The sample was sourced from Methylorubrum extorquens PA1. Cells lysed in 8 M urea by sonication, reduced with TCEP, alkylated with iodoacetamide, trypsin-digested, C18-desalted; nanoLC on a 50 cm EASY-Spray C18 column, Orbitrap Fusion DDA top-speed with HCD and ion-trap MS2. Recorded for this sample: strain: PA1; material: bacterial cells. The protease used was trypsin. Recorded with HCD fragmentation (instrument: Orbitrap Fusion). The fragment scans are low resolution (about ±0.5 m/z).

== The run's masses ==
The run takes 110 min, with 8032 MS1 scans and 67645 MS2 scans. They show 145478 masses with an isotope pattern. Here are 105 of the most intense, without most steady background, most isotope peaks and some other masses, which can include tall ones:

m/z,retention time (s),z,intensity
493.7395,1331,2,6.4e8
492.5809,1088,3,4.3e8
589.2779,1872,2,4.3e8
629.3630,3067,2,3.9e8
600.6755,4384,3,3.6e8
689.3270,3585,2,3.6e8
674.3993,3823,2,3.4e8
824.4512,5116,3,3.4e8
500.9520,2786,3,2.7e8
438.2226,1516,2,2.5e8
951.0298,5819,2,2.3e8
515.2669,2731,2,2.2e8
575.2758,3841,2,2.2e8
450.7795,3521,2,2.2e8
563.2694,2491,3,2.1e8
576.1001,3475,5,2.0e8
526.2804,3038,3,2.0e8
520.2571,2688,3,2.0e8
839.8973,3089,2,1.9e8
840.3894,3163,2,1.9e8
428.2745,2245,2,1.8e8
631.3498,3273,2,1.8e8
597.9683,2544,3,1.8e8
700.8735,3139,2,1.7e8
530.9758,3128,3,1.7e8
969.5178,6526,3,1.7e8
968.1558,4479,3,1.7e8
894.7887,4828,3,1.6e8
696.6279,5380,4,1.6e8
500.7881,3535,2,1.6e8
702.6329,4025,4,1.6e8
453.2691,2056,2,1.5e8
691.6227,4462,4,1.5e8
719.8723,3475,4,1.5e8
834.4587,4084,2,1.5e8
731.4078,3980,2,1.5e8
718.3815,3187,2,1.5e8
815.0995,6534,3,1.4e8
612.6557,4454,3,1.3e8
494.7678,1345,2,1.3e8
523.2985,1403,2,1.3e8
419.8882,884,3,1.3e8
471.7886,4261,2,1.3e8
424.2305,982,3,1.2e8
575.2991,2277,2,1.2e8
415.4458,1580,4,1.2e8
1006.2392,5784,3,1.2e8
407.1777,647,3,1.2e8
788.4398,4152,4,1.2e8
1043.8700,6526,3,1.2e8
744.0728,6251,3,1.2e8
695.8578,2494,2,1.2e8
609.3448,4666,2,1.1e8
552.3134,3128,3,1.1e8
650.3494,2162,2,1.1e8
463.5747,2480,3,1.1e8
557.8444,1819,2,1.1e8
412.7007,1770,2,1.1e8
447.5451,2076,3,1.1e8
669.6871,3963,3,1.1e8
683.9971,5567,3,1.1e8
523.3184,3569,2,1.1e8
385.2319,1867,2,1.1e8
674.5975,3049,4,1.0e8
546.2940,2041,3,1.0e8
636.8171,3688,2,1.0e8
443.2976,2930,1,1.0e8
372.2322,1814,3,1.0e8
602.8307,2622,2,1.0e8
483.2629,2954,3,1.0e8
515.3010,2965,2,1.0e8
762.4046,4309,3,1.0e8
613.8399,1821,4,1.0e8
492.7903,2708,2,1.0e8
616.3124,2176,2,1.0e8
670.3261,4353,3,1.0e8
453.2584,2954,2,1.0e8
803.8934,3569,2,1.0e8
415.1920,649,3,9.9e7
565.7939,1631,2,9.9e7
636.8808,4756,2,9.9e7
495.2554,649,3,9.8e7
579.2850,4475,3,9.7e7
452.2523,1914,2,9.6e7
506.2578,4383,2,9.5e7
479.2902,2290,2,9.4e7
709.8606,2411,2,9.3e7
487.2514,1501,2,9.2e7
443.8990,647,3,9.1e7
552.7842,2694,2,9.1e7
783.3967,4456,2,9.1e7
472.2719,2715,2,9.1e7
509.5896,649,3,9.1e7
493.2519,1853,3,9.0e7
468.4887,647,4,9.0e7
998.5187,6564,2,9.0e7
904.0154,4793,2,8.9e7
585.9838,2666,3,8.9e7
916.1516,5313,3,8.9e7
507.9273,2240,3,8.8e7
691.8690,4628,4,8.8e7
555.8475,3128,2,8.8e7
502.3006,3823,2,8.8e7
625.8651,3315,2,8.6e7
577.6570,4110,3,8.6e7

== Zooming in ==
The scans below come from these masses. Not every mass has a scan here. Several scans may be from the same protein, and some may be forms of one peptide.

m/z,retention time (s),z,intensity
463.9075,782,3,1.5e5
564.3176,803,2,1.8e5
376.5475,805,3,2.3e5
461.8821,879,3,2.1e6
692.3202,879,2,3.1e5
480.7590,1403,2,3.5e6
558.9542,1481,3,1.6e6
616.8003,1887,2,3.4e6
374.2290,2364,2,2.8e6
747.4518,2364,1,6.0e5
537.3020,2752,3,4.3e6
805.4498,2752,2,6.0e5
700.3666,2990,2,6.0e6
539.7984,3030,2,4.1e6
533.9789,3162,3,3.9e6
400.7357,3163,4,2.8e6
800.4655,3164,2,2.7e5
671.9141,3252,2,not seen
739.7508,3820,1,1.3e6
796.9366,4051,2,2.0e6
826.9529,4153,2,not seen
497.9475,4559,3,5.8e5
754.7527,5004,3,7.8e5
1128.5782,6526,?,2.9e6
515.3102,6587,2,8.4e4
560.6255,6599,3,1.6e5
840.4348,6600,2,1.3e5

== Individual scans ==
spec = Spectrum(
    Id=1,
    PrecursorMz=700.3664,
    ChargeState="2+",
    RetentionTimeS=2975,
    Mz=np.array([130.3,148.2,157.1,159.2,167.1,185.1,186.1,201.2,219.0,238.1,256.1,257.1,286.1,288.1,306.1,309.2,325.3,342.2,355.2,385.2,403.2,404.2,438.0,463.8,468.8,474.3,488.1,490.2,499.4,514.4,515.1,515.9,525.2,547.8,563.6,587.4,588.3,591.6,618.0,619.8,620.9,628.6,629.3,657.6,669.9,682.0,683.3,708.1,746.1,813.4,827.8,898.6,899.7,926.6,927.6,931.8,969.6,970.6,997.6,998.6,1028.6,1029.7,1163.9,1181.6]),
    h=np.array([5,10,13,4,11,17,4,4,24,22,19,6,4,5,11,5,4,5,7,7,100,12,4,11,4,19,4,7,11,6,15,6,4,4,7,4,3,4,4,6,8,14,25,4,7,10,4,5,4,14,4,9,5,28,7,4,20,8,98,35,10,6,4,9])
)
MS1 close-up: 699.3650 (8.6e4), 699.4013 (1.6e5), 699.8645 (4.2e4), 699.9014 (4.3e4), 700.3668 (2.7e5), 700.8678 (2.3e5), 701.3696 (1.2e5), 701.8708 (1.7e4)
Top candidate: VVRPETMLAPSAE
Posterior probability: 99%
From: Fumarate hydratase class II (fumC, B7KQG6, Methylorubrum extorquens)
Annotated peaks:
| m/z | ion |
|---|---|
| 148.2 | y1 |
| 201.2 | y2-H2O |
| 219.0 | y2 |
| 288.1 | y3-H2O |
| 306.1 | y3 |
| 355.2 | b3 |
| 385.2 | y4-H2O |
| 403.2 | y4 |
| 404.2 | y4 iso1 |
| 463.8 | b8^2+ |
| 474.3 | y5 |
| 499.4 | b9^2+ |
| 587.4 | y6 |
| 813.4 | b7 |
| 926.6 | b8 |
| 927.6 | b8 iso1 |
| 969.6 | a9 |
| 997.6 | b9 |
| 998.6 | b9 iso1 |
| 1181.6 | b11 |

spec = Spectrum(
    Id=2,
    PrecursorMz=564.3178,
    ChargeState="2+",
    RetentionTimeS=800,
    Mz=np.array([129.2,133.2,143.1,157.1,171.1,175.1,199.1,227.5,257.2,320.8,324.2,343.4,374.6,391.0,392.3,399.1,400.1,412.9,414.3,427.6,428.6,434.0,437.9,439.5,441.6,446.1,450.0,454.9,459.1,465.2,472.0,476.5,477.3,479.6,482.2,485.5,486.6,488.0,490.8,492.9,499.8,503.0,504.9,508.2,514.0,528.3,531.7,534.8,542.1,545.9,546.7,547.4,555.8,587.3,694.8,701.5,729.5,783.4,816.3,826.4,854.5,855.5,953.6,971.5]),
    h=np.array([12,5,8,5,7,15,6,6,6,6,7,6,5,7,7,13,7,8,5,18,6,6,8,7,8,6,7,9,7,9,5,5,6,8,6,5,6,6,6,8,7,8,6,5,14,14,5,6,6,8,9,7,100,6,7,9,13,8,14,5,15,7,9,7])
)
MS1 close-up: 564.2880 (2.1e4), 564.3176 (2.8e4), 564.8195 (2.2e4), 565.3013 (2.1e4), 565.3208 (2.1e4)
Top candidate: RLEAAAGNAVR
Posterior probability: 99%
From: Succinyl-diaminopimelate desuccinylase (dapE, A9W376, Methylorubrum extorquens)
Annotated peaks:
| m/z | ion |
|---|---|
| 129.2 | a1 |
| 157.1 | y1-H2O |
| 175.1 | y1 |
| 257.2 | y2-NH3 |
| 399.1 | b3 |
| 555.8 | precursor-H2O^2+ |
| 587.3 | y6 |
| 729.5 | y8 |
| 783.4 | b8 |
| 854.5 | b9 |
| 855.5 | b9 iso1 |
| 953.6 | b10 |
| 971.5 | y10 |

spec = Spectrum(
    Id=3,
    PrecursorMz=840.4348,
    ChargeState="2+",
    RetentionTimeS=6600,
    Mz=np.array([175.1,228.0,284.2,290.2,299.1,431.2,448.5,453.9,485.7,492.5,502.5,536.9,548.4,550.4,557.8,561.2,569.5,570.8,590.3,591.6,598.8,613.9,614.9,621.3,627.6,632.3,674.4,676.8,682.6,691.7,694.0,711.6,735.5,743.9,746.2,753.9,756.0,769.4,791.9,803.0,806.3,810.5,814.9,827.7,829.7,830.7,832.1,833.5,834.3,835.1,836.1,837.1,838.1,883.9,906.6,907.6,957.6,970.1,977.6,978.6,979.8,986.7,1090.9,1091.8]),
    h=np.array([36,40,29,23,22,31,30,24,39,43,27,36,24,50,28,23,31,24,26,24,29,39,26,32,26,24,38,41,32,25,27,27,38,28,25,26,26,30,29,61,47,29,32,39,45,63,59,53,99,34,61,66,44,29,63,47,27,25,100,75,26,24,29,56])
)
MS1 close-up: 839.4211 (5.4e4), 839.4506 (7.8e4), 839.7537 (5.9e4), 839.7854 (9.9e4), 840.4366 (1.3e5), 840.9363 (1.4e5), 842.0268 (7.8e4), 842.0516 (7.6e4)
Top candidate: GGIAC[+57.0215]MLAATLAFLDR
Posterior probability: 99%
From: Succinyl-diaminopimelate desuccinylase (dapE, A9W376, Methylorubrum extorquens)
Annotated peaks:
| m/z | ion |
|---|---|
| 175.1 | y1 |
| 228.0 | b3 |
| 290.2 | y2 |
| 299.1 | b4 |
| 453.9 | y8^2+ |
| 550.4 | y4 |
| 590.3 | b6 |
| 621.3 | y5 |
| 691.7 | y12^2+ |
| 906.6 | y8 |
| 907.6 | y8 iso1 |
| 977.6 | y9 |
| 978.6 | y9 iso1 |
| 1090.9 | y10 |

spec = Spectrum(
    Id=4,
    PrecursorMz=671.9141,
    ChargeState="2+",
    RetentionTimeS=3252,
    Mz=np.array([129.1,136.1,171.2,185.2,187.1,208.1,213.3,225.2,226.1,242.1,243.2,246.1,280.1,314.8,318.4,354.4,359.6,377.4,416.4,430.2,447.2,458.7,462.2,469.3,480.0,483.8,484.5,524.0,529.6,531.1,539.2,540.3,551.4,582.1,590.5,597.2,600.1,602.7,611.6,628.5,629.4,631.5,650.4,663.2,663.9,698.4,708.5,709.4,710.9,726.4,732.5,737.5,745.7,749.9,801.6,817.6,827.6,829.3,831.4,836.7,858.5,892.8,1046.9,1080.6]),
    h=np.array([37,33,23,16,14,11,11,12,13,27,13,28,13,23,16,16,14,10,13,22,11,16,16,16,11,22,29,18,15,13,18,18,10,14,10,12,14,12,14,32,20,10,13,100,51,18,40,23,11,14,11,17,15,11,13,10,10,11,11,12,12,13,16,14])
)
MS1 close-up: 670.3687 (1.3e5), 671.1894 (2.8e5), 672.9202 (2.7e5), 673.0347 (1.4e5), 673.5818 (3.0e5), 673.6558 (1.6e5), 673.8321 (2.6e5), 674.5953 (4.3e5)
Top candidate: QPAPLVHALGIVK
Posterior probability: 99%
From: Fumarate hydratase class II (fumC, B7KQG6, Methylorubrum extorquens)
Annotated peaks:
| m/z | ion |
|---|---|
| 129.1 | y1-H2O |
| 208.1 | b2-H2O |
| 226.1 | b2 |
| 246.1 | y2 |
| 280.1 | b3-NH3 |
| 416.4 | y4 |
| 524.0 | y10^2+ |
| 663.2 | precursor-H2O^2+ |
| 726.4 | b7-NH3 |
| 737.5 | y7 |
| 836.7 | y8 |
| 1046.9 | y10 |
| 1080.6 | b11-NH3 |

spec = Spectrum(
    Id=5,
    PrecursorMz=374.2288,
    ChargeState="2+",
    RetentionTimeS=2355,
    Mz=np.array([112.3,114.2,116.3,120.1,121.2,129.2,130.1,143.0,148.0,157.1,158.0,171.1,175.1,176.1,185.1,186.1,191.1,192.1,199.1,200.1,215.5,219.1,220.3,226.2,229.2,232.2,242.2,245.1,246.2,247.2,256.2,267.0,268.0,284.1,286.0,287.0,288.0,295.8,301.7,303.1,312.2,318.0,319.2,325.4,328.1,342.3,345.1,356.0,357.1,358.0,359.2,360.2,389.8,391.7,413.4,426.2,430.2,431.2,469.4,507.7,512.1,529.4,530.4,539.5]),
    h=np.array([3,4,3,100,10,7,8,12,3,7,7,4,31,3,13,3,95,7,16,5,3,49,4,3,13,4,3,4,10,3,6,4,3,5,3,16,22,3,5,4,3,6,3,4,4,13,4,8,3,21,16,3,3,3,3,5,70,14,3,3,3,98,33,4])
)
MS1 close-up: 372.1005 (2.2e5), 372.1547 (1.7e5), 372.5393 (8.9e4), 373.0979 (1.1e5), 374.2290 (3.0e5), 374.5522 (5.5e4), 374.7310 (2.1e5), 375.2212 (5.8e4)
Top candidate: AFVALAR
Posterior probability: 95%
From: enoyl-CoA hydratase (BK022_15555, A0A1S1P2N7, Methylorubrum extorquens)
Annotated peaks:
| m/z | ion |
|---|---|
| 120.1 | Imm-F |
| 157.1 | y1-H2O |
| 175.1 | y1 |
| 191.1 | a2 |
| 219.1 | b2 |
| 229.2 | y2-NH3 |
| 246.2 | y2 |
| 342.3 | y3-NH3 |
| 359.2 | y3 |
| 360.2 | y3 iso1 |
| 430.2 | y4 |
| 431.2 | y4 iso1 |
| 529.4 | y5 |
| 530.4 | y5 iso1 |

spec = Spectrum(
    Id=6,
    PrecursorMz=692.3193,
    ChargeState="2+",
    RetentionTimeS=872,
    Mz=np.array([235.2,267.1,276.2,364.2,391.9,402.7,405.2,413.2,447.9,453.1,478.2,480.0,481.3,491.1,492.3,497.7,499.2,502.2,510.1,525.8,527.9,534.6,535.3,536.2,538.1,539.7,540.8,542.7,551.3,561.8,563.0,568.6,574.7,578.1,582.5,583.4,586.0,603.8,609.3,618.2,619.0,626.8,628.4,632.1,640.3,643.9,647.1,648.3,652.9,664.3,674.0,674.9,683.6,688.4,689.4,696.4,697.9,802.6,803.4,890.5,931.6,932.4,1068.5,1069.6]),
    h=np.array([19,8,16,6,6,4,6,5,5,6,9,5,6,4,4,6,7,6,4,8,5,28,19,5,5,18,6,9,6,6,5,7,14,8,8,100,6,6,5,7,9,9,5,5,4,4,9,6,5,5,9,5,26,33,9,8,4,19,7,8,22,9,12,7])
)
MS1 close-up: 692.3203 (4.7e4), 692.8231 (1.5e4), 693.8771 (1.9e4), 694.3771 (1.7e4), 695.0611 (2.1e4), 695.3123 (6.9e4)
Top candidate: MSPHENPSVETR
Posterior probability: 99%
From: Fumarate hydratase class II (fumC, B7KQG6, Methylorubrum extorquens)
Annotated peaks:
| m/z | ion |
|---|---|
| 276.2 | y2 |
| 405.2 | y3 |
| 582.5 | b5 |
| 583.4 | y10^2+ |
| 626.8 | y11^2+ |
| 683.6 | precursor-H2O^2+ |
| 688.4 | y6 |
| 689.4 | y6 iso1 |
| 696.4 | b6 |
| 802.6 | y7 |
| 803.4 | y7 iso1 |
| 931.6 | y8 |
| 932.4 | y8 iso1 |
| 1068.5 | y9 |
| 1069.6 | y9 iso1 |

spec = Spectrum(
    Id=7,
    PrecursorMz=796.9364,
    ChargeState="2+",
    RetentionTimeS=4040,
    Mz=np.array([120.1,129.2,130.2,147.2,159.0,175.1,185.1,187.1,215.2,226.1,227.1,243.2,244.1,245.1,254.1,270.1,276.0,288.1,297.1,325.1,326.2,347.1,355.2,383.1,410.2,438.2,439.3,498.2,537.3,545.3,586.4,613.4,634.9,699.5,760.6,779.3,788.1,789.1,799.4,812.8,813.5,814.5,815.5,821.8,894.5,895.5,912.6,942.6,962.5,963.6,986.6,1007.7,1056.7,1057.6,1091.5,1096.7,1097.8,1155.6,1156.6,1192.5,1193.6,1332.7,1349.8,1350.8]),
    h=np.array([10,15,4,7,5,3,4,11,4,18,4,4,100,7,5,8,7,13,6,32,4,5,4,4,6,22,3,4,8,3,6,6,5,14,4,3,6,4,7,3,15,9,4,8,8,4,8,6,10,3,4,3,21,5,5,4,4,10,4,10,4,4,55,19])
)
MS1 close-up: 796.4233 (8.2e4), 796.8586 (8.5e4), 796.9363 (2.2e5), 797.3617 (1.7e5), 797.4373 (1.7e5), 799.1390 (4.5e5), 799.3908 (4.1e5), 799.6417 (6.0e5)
Top candidate: [-17.0265]-QAAALVNKDLGGLDPK
Posterior probability: 99%
From: Fumarate hydratase class II (fumC, B7KQG6, Methylorubrum extorquens)
Annotated peaks:
| m/z | ion |
|---|---|
| 129.2 | y1-H2O |
| 147.2 | y1 |
| 226.1 | a3 |
| 244.1 | y2 |
| 254.1 | b3 |
| 325.1 | b4 |
| 410.2 | a5 |
| 438.2 | b5 |
| 439.3 | b5 iso1 |
| 537.3 | b6 |
| 586.4 | y6 |
| 634.9 | y12^2+ |
| 699.5 | y7 |
| 788.1 | precursor-H2O^2+ |
| 814.5 | y8 |
| 815.5 | y8 iso1 |
| 894.5 | b9 |
| 895.5 | b9 iso1 |
| 942.6 | y9 |
| 1007.7 | b10 |
| 1056.7 | y10 |
| 1057.6 | y10 iso1 |
| 1155.6 | y11 |
| 1156.6 | y11 iso1 |
| 1332.7 | b14-NH3 |
| 1349.8 | b14 |
| 1350.8 | b14 iso1 |

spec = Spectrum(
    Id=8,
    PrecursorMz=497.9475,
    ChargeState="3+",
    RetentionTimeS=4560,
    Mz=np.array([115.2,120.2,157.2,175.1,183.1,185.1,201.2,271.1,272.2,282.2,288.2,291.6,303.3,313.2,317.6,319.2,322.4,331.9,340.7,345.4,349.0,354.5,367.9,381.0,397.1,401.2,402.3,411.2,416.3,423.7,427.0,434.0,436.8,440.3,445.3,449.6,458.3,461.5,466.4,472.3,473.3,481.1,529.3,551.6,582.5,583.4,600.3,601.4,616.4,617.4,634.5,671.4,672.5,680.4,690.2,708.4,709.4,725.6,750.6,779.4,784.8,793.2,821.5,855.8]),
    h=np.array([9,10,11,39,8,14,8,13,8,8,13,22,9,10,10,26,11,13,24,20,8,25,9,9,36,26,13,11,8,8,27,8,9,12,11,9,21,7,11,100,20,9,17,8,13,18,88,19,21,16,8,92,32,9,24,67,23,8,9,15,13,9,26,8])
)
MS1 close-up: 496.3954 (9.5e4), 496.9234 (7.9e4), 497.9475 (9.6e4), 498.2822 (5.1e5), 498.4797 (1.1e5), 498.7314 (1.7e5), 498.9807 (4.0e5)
Top candidate: SDHSPLALAQALIR
Posterior probability: 99%
From: Succinyl-diaminopimelate desuccinylase (dapE, A9W376, Methylorubrum extorquens)
Annotated peaks:
| m/z | ion |
|---|---|
| 175.1 | y1 |
| 201.2 | y3^2+ |
| 271.1 | y2-NH3 |
| 288.2 | y2 |
| 319.2 | b6^2+ |
| 401.2 | y3 |
| 411.2 | b8^2+ |
| 472.3 | y4 |
| 473.3 | y4 iso1 |
| 600.3 | y5 |
| 601.4 | y5 iso1 |
| 671.4 | y6 |
| 672.5 | y6 iso1 |
| 708.4 | b7 |
| 709.4 | b7 iso1 |
| 821.5 | b8 |

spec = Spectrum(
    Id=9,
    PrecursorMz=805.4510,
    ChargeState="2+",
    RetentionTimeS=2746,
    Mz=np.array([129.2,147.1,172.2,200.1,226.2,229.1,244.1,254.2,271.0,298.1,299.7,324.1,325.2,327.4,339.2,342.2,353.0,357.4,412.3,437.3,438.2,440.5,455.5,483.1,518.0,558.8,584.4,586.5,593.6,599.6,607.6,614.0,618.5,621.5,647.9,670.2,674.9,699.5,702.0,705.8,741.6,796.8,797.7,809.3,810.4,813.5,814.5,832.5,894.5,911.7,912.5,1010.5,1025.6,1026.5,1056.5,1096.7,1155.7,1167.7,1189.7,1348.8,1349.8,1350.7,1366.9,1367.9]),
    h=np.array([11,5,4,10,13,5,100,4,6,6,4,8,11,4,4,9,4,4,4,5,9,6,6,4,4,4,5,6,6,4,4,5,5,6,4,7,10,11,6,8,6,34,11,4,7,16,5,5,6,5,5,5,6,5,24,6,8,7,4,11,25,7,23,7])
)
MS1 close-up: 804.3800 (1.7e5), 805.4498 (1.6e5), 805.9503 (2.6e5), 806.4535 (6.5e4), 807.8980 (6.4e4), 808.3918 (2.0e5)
Compared with scan 7, this peptide measures about 17.03 Da heavier. The peaks in common include that scan's y1, y2, y6, y7, y10 and y11. Moved by the same mass: scan 7's b3 to 271.0, b4 to 342.2, b9 to 911.7, b14 to 1366.9.
Top candidate: QAAALVNKDLGGLDPK
Posterior probability: 99%
From: Fumarate hydratase class II (fumC, B7KQG6, Methylorubrum extorquens)
Annotated peaks:
| m/z | ion |
|---|---|
| 129.2 | y1-H2O |
| 147.1 | y1 |
| 172.2 | a2 |
| 200.1 | b2 |
| 226.2 | y2-H2O |
| 244.1 | y2 |
| 254.2 | b3-NH3 |
| 271.0 | b3 |
| 324.1 | b4-H2O |
| 325.2 | b4-NH3 |
| 342.2 | b4 |
| 437.3 | b5-H2O |
| 438.2 | b5-NH3 |
| 586.5 | y6 |
| 674.9 | b14-H2O^2+ |
| 699.5 | y7 |
| 741.6 | y15^2+ |
| 796.8 | precursor-H2O^2+ |
| 894.5 | b9-NH3 |
| 911.7 | b9 |
| 1056.5 | y10 |
| 1155.7 | y11 |
| 1348.8 | b14-H2O |
| 1349.8 | b14-NH3 |
| 1350.7 | b14-NH3 iso1 |
| 1366.9 | b14 |
| 1367.9 | b14 iso1 |

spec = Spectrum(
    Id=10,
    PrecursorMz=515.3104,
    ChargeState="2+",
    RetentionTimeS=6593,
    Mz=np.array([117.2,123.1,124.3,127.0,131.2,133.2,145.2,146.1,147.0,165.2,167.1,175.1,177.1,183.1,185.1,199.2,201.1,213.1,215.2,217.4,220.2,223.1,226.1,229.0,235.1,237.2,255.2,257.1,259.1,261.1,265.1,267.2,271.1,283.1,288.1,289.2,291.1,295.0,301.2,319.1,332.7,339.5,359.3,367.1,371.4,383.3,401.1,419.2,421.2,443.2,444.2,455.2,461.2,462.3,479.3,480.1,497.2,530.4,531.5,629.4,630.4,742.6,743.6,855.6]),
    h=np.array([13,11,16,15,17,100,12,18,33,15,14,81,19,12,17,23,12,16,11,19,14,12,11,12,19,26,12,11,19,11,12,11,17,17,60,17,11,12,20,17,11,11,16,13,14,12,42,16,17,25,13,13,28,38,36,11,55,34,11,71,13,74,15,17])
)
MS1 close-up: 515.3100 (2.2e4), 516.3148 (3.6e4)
Top candidate: [+43.0058]-MLLVEIIR
Posterior probability: 85%
From: enoyl-CoA hydratase (BK022_15555, A0A1S1P2N7, Methylorubrum extorquens)
Annotated peaks:
| m/z | ion |
|---|---|
| 147.0 | a1 |
| 175.1 | b1 or y1 |
| 271.1 | y2-NH3 or b2-NH3 |
| 288.1 | b2 or y2 |
| 383.3 | b3-H2O or y3-H2O |
| 401.1 | b3 or y3 |
| 530.4 | y4 |
| 531.5 | y4 iso1 |
| 629.4 | y5 |
| 630.4 | y5 iso1 |
| 742.6 | y6 |
| 743.6 | y6 iso1 |
| 855.6 | y7 or b7 |

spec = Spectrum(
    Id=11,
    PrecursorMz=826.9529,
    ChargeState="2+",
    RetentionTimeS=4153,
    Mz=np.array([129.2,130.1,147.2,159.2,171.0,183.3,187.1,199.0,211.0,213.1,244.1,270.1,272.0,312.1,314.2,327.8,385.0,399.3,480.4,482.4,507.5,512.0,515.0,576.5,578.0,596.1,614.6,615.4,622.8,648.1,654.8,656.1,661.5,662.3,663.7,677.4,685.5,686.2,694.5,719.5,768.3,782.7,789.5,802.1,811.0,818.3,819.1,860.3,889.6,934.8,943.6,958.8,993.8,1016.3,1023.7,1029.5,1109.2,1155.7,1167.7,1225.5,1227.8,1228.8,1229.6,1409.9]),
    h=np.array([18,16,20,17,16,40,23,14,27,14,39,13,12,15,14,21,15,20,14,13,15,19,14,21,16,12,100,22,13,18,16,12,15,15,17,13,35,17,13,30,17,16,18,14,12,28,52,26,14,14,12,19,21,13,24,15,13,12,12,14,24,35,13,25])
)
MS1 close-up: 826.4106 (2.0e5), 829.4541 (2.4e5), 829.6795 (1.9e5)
Top candidate: unidentified

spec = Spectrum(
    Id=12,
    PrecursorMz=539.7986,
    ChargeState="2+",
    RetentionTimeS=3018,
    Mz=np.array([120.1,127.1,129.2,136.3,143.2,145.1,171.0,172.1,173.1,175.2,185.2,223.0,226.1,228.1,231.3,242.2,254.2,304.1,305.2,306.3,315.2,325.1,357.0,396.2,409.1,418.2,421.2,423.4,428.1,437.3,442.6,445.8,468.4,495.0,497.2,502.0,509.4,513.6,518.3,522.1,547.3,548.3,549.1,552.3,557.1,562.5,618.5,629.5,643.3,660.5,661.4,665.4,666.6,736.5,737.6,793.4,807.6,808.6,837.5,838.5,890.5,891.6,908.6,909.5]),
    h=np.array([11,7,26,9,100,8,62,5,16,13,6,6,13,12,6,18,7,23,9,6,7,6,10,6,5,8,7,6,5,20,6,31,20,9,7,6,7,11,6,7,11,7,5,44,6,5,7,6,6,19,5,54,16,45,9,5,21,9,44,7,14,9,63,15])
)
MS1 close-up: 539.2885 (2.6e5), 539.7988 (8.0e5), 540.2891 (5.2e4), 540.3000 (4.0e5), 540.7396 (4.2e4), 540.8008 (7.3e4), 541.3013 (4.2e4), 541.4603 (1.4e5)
Top candidate: AVATALDYVR
Posterior probability: 99%
From: enoyl-CoA hydratase (BK022_15555, A0A1S1P2N7, Methylorubrum extorquens)
Annotated peaks:
| m/z | ion |
|---|---|
| 143.2 | a2 |
| 171.0 | b2 |
| 175.2 | y1 |
| 242.2 | b3 |
| 315.2 | a4 |
| 396.2 | b5-H2O |
| 437.3 | y3 |
| 445.8 | y8-H2O^2+ |
| 509.4 | b6-H2O |
| 552.3 | y4 |
| 665.4 | y5 |
| 666.6 | y5 iso1 |
| 736.5 | y6 |
| 737.6 | y6 iso1 |
| 837.5 | y7 |
| 838.5 | y7 iso1 |
| 890.5 | y8-H2O |
| 891.6 | y8-H2O iso1 |
| 908.6 | y8 |
| 909.5 | y8 iso1 |

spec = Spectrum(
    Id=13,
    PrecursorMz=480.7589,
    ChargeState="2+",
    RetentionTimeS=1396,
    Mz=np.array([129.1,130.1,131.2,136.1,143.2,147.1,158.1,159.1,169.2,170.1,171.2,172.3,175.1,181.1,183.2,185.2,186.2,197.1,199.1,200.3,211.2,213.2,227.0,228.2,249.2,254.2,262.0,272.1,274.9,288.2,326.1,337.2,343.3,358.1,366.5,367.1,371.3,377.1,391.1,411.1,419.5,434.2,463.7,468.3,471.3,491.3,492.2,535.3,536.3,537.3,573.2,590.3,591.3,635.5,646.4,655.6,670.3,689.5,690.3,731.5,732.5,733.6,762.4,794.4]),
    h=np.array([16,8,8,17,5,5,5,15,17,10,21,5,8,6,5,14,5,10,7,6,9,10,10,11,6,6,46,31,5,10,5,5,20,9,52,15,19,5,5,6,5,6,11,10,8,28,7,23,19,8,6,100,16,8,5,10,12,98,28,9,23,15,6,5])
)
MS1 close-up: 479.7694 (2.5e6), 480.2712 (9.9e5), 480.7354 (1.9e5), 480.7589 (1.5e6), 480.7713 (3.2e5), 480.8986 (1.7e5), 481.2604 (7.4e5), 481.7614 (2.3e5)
Top candidate: TGIVVNDSR
Posterior probability: 99%
From: enoyl-CoA hydratase (BK022_15555, A0A1S1P2N7, Methylorubrum extorquens)
Annotated peaks:
| m/z | ion |
|---|---|
| 158.1 | y1-NH3 |
| 159.1 | b2 |
| 175.1 | y1 |
| 254.2 | b3-H2O |
| 262.0 | y2 |
| 272.1 | b3 |
| 343.3 | a4 |
| 371.3 | b4 |
| 377.1 | y3 |
| 491.3 | y4 |
| 492.2 | y4 iso1 |
| 590.3 | y5 |
| 591.3 | y5 iso1 |
| 689.5 | y6 |
| 690.3 | y6 iso1 |

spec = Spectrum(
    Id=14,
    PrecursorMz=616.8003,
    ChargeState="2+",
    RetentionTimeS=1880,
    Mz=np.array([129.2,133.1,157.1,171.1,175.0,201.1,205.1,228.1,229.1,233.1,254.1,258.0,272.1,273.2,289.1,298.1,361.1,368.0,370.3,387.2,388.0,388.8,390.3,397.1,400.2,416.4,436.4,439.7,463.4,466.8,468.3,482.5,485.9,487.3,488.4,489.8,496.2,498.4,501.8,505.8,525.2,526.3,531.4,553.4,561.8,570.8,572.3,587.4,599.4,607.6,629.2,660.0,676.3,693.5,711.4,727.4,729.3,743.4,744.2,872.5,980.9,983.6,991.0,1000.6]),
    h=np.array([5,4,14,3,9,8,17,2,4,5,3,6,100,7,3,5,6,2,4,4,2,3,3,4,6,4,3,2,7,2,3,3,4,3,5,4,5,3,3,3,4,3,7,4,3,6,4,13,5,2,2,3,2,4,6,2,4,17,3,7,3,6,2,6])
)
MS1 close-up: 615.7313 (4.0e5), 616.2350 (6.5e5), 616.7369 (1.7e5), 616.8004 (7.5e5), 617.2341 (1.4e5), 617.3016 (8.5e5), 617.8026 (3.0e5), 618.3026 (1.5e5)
Top candidate: TMQEGVVTDPR
Posterior probability: 99%
From: enoyl-CoA hydratase (BK022_15555, A0A1S1P2N7, Methylorubrum extorquens)
Annotated peaks:
| m/z | ion |
|---|---|
| 157.1 | y1-H2O |
| 175.0 | y1 |
| 205.1 | a2 |
| 233.1 | b2 |
| 272.1 | y2 |
| 361.1 | b3 |
| 387.2 | y3 |
| 488.4 | y4 |
| 587.4 | y5 |
| 727.4 | b7-H2O |
| 743.4 | y7 |
| 744.2 | y7 iso1 |
| 872.5 | y8 |
| 1000.6 | y9 |

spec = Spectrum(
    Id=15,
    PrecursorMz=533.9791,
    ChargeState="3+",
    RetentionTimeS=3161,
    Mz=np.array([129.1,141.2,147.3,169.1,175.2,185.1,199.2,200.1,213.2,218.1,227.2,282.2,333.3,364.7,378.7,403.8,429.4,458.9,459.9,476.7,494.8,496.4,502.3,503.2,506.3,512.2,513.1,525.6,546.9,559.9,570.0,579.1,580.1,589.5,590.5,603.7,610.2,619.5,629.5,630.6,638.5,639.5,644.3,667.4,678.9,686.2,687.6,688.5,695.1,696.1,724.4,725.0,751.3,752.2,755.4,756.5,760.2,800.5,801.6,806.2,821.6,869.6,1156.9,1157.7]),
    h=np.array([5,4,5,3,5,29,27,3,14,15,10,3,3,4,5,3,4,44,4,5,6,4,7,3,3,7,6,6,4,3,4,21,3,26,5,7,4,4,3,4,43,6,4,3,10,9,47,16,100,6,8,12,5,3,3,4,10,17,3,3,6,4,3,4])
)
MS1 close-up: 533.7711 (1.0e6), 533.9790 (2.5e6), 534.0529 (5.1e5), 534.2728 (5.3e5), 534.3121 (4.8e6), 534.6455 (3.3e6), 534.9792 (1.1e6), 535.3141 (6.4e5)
Top candidate: LLPALSHLHTALDAK
Posterior probability: 99%
From: Fumarate hydratase class II (fumC, B7KQG6, Methylorubrum extorquens)
Annotated peaks:
| m/z | ion |
|---|---|
| 129.1 | y1-H2O |
| 147.3 | y1 |
| 199.2 | a2 |
| 218.1 | y2 |
| 227.2 | b2 |
| 333.3 | y3 |
| 458.9 | y13^3+ |
| 546.9 | y10^2+ |
| 638.5 | y12^2+ |
| 687.6 | y13^2+ |
| 755.4 | y7 |

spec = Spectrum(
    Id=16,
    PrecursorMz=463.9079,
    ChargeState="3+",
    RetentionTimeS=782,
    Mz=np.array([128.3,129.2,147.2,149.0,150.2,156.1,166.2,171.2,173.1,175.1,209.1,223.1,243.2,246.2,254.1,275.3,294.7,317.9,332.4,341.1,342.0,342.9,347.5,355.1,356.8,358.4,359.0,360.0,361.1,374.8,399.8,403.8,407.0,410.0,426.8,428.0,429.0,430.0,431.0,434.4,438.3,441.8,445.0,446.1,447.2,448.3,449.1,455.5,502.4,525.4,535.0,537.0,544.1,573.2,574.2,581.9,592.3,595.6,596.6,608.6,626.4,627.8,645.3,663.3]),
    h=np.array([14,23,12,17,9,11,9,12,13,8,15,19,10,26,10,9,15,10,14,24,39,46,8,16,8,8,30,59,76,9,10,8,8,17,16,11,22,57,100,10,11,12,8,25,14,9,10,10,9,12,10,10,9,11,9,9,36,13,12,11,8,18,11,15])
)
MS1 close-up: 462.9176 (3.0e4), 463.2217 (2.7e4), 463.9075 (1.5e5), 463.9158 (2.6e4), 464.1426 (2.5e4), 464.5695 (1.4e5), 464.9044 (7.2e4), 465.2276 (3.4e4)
Top candidate: RPALSTTGGTSDAR
Posterior probability: 99%
From: Succinyl-diaminopimelate desuccinylase (dapE, A9W376, Methylorubrum extorquens)
Annotated peaks:
| m/z | ion |
|---|---|
| 129.2 | a1 |
| 175.1 | y1 |
| 246.2 | y2 |
| 254.1 | b2 |
| 332.4 | y7^2+ |
| 361.1 | y3 |
| 438.3 | b4 |
| 525.4 | b5 |
| 626.4 | b6 |
| 663.3 | y7 |

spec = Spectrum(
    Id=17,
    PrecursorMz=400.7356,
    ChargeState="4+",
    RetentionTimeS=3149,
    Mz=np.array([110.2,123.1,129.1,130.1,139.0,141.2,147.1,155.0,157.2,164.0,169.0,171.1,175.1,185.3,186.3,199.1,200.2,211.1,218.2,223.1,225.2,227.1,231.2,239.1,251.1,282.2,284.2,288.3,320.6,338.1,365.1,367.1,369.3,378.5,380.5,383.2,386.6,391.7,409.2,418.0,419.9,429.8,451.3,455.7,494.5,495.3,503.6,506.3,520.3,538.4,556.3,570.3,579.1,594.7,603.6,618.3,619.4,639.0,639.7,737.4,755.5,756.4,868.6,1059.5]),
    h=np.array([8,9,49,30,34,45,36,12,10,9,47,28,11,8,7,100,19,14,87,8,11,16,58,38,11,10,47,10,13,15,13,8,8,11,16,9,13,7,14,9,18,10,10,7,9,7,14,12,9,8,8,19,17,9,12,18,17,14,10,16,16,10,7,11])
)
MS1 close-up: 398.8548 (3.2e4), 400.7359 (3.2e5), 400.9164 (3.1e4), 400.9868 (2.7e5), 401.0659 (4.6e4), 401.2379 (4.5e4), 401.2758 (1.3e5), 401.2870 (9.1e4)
The same neutral mass as scan 15, at another charge and at about the same time. The peaks in common include that scan's b2, y1, y2 and y7.
Top candidate: LLPALSHLHTALDAK
Posterior probability: 99%
From: Fumarate hydratase class II (fumC, B7KQG6, Methylorubrum extorquens)
Annotated peaks:
| m/z | ion |
|---|---|
| 110.2 | Imm-H |
| 129.1 | y1-H2O |
| 147.1 | y1 |
| 199.1 | a2 |
| 218.2 | y2 |
| 227.1 | b2 |
| 365.1 | y10^3+ |
| 369.3 | y7-H2O^2+ |
| 378.5 | y7^2+ |
| 503.6 | y9^2+ |
| 603.6 | y11^2+ |
| 618.3 | y6 |
| 639.0 | y12^2+ |
| 755.5 | y7 |
| 868.6 | y8 |

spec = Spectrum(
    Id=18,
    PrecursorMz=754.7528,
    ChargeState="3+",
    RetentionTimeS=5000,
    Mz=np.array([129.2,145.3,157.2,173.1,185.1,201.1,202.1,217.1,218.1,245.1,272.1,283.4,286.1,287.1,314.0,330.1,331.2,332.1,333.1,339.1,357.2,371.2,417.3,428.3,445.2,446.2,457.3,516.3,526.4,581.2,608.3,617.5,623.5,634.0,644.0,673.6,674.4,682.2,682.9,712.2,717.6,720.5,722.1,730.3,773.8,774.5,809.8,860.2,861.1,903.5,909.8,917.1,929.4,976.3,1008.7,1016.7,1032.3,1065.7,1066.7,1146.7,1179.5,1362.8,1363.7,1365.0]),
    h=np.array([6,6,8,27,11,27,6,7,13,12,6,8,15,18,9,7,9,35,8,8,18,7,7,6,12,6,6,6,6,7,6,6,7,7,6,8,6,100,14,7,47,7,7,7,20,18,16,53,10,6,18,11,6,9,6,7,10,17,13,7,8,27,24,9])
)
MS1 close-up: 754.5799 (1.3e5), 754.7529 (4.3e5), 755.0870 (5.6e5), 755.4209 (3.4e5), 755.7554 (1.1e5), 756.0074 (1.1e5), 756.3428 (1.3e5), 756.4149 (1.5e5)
Top candidate: SLMLVTALAPSIGYDKAAEIAK
Posterior probability: 99%
From: Fumarate hydratase class II (fumC, B7KQG6, Methylorubrum extorquens)
Annotated peaks:
| m/z | ion |
|---|---|
| 173.1 | a2 |
| 201.1 | b2 |
| 218.1 | y2 |
| 331.2 | y3 |
| 332.1 | b3 |
| 417.3 | a4 |
| 445.2 | b4 |
| 526.4 | b5-H2O |
| 617.5 | a6 |
| 682.2 | y13^2+ |
| 717.6 | y14^2+ |
| 730.3 | y7 |
| 773.8 | y15^2+ |
| 809.8 | y16^2+ |
| 860.2 | y17^2+ |
| 909.8 | y18^2+ |
| 1065.7 | y10 |
| 1066.7 | y10 iso1 |
| 1362.8 | y13 |
| 1363.7 | y13 iso1 |

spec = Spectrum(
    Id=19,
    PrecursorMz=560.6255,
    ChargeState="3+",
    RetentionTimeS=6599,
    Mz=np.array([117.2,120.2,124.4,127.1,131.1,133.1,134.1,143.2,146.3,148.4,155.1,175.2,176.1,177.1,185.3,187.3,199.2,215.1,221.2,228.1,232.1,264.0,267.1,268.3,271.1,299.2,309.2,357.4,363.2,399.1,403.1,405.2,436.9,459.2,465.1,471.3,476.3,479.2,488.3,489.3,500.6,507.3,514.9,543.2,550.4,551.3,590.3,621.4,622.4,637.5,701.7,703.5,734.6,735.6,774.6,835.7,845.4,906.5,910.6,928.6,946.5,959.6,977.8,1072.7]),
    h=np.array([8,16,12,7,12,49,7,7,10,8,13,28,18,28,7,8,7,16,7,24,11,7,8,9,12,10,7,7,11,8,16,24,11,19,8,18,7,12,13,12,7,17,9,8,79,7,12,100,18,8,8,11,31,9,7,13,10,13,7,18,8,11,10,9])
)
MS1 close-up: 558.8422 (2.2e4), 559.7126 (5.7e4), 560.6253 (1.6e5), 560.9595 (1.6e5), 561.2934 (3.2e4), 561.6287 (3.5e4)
The same neutral mass as scan 3, in a different charge state and at about the same time. Shared peaks include that scan's b3, b4, b6, y1, y4, y5, y8 and y9.
Top candidate: GGIAC[+57.0215]MLAATLAFLDR
Posterior probability: 99%
From: Succinyl-diaminopimelate desuccinylase (dapE, A9W376, Methylorubrum extorquens)
Annotated peaks:
| m/z | ion |
|---|---|
| 120.2 | Imm-F |
| 175.2 | y1 |
| 228.1 | b3 |
| 299.2 | b4 |
| 403.1 | y3 |
| 459.2 | b5 |
| 550.4 | y4 |
| 551.3 | y4 iso1 |
| 590.3 | b6 |
| 621.4 | y5 |
| 622.4 | y5 iso1 |
| 703.5 | b7 |
| 734.6 | y6 |
| 735.6 | y6 iso1 |
| 835.7 | y7 |
| 845.4 | b9 |
| 906.5 | y8 |
| 946.5 | b10 |
| 977.8 | y9 |

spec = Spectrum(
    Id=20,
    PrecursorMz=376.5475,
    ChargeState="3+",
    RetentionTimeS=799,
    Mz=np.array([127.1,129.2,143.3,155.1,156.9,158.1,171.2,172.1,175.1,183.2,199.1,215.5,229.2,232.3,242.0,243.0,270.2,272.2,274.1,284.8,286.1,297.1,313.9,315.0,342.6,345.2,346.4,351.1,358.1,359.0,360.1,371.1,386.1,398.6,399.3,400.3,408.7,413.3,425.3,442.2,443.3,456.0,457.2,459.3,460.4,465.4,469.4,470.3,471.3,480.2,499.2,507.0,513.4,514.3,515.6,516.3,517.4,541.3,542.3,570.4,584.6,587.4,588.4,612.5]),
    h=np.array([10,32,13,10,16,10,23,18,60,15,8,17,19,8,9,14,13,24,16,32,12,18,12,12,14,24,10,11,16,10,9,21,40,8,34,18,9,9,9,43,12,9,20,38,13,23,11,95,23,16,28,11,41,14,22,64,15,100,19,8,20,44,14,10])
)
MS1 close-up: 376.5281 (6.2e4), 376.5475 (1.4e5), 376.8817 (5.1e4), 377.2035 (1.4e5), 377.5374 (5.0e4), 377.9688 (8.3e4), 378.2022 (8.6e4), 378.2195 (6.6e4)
The same neutral mass as scan 2, in a different charge state and at about the same time. Recurring here: scan 2's b3, y1 and y6.
Top candidate: RLEAAAGNAVR
Posterior probability: 99%
From: Succinyl-diaminopimelate desuccinylase (dapE, A9W376, Methylorubrum extorquens)
Annotated peaks:
| m/z | ion |
|---|---|
| 129.2 | a1 |
| 175.1 | y1 |
| 270.2 | b2 |
| 274.1 | y2 |
| 345.2 | y3 |
| 399.3 | b3 |
| 459.3 | y4 |
| 460.4 | y4 iso1 |
| 470.3 | b4 |
| 471.3 | b4 iso1 |
| 516.3 | y5 |
| 517.4 | y5 iso1 |
| 541.3 | b5 |
| 542.3 | b5 iso1 |
| 587.4 | y6 |
| 588.4 | y6 iso1 |

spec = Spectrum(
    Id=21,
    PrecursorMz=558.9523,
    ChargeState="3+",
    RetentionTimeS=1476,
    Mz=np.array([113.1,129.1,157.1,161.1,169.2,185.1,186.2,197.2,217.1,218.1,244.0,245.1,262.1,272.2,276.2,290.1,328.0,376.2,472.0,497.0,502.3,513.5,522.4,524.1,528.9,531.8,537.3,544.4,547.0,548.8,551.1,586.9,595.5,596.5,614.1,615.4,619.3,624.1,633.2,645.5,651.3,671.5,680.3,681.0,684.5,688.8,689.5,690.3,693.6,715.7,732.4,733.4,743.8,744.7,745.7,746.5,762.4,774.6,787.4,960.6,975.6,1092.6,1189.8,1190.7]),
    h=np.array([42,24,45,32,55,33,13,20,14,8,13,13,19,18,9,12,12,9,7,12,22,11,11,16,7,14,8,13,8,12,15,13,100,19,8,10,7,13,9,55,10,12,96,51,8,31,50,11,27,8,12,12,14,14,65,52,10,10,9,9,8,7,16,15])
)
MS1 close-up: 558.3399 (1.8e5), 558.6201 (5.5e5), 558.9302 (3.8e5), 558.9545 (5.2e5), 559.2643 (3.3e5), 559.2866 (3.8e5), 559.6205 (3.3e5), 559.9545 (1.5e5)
Top candidate: unknown

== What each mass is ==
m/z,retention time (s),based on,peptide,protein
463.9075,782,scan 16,RPALSTTGGTSDAR,dapE
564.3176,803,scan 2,RLEAAAGNAVR,dapE
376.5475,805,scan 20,RLEAAAGNAVR,dapE
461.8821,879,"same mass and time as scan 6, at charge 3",MSPHENPSVETR,fumC
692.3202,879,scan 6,MSPHENPSVETR,fumC
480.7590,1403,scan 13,TGIVVNDSR,enoyl-CoA hydratase (A0A1S1P2N7)
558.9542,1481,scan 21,unknown,-
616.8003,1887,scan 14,TMQEGVVTDPR,enoyl-CoA hydratase (A0A1S1P2N7)
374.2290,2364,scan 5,AFVALAR,enoyl-CoA hydratase (A0A1S1P2N7)
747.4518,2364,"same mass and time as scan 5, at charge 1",AFVALAR,enoyl-CoA hydratase (A0A1S1P2N7)
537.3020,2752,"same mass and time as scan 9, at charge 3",QAAALVNKDLGGLDPK,fumC
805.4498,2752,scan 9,QAAALVNKDLGGLDPK,fumC
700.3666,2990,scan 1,VVRPETMLAPSAE,fumC
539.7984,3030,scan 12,AVATALDYVR,enoyl-CoA hydratase (A0A1S1P2N7)
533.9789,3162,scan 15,LLPALSHLHTALDAK,fumC
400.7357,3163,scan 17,LLPALSHLHTALDAK,fumC
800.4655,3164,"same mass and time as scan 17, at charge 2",LLPALSHLHTALDAK,fumC
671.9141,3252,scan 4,QPAPLVHALGIVK,fumC
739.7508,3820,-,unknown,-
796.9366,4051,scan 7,[-17.0265]-QAAALVNKDLGGLDPK,fumC
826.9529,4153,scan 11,unknown,-
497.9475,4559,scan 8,SDHSPLALAQALIR,dapE
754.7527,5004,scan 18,SLMLVTALAPSIGYDKAAEIAK,fumC
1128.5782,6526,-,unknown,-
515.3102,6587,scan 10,[+43.0058]-MLLVEIIR,enoyl-CoA hydratase (A0A1S1P2N7)
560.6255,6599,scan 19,GGIAC[+57.0215]MLAATLAFLDR,dapE
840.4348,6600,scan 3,GGIAC[+57.0215]MLAATLAFLDR,dapE

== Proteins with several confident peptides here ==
- Scans 1, 4, 6, 7, 9, 15, 17 and 18: 6 peptides of Fumarate hydratase class II (fumC, B7KQG6, Methylorubrum extorquens). These scans cover residues 1-12, 47-75, 167-181, 412-433 and 460-472 of its 472 residues.
- Scans 2, 3, 8, 16, 19 and 20: 4 peptides of Succinyl-diaminopimelate desuccinylase (dapE, A9W376, Methylorubrum extorquens). These scans cover residues 2-15, 109-124, 282-292 and 327-340 of its 385 residues.
- Scans 5, 10, 12, 13 and 14: 5 peptides of enoyl-CoA hydratase (BK022_15555, A0A1S1P2N7, Methylorubrum extorquens). These scans cover residues 473-480, 488-497, 502-510, 653-663 and 693-699 of its 733 residues.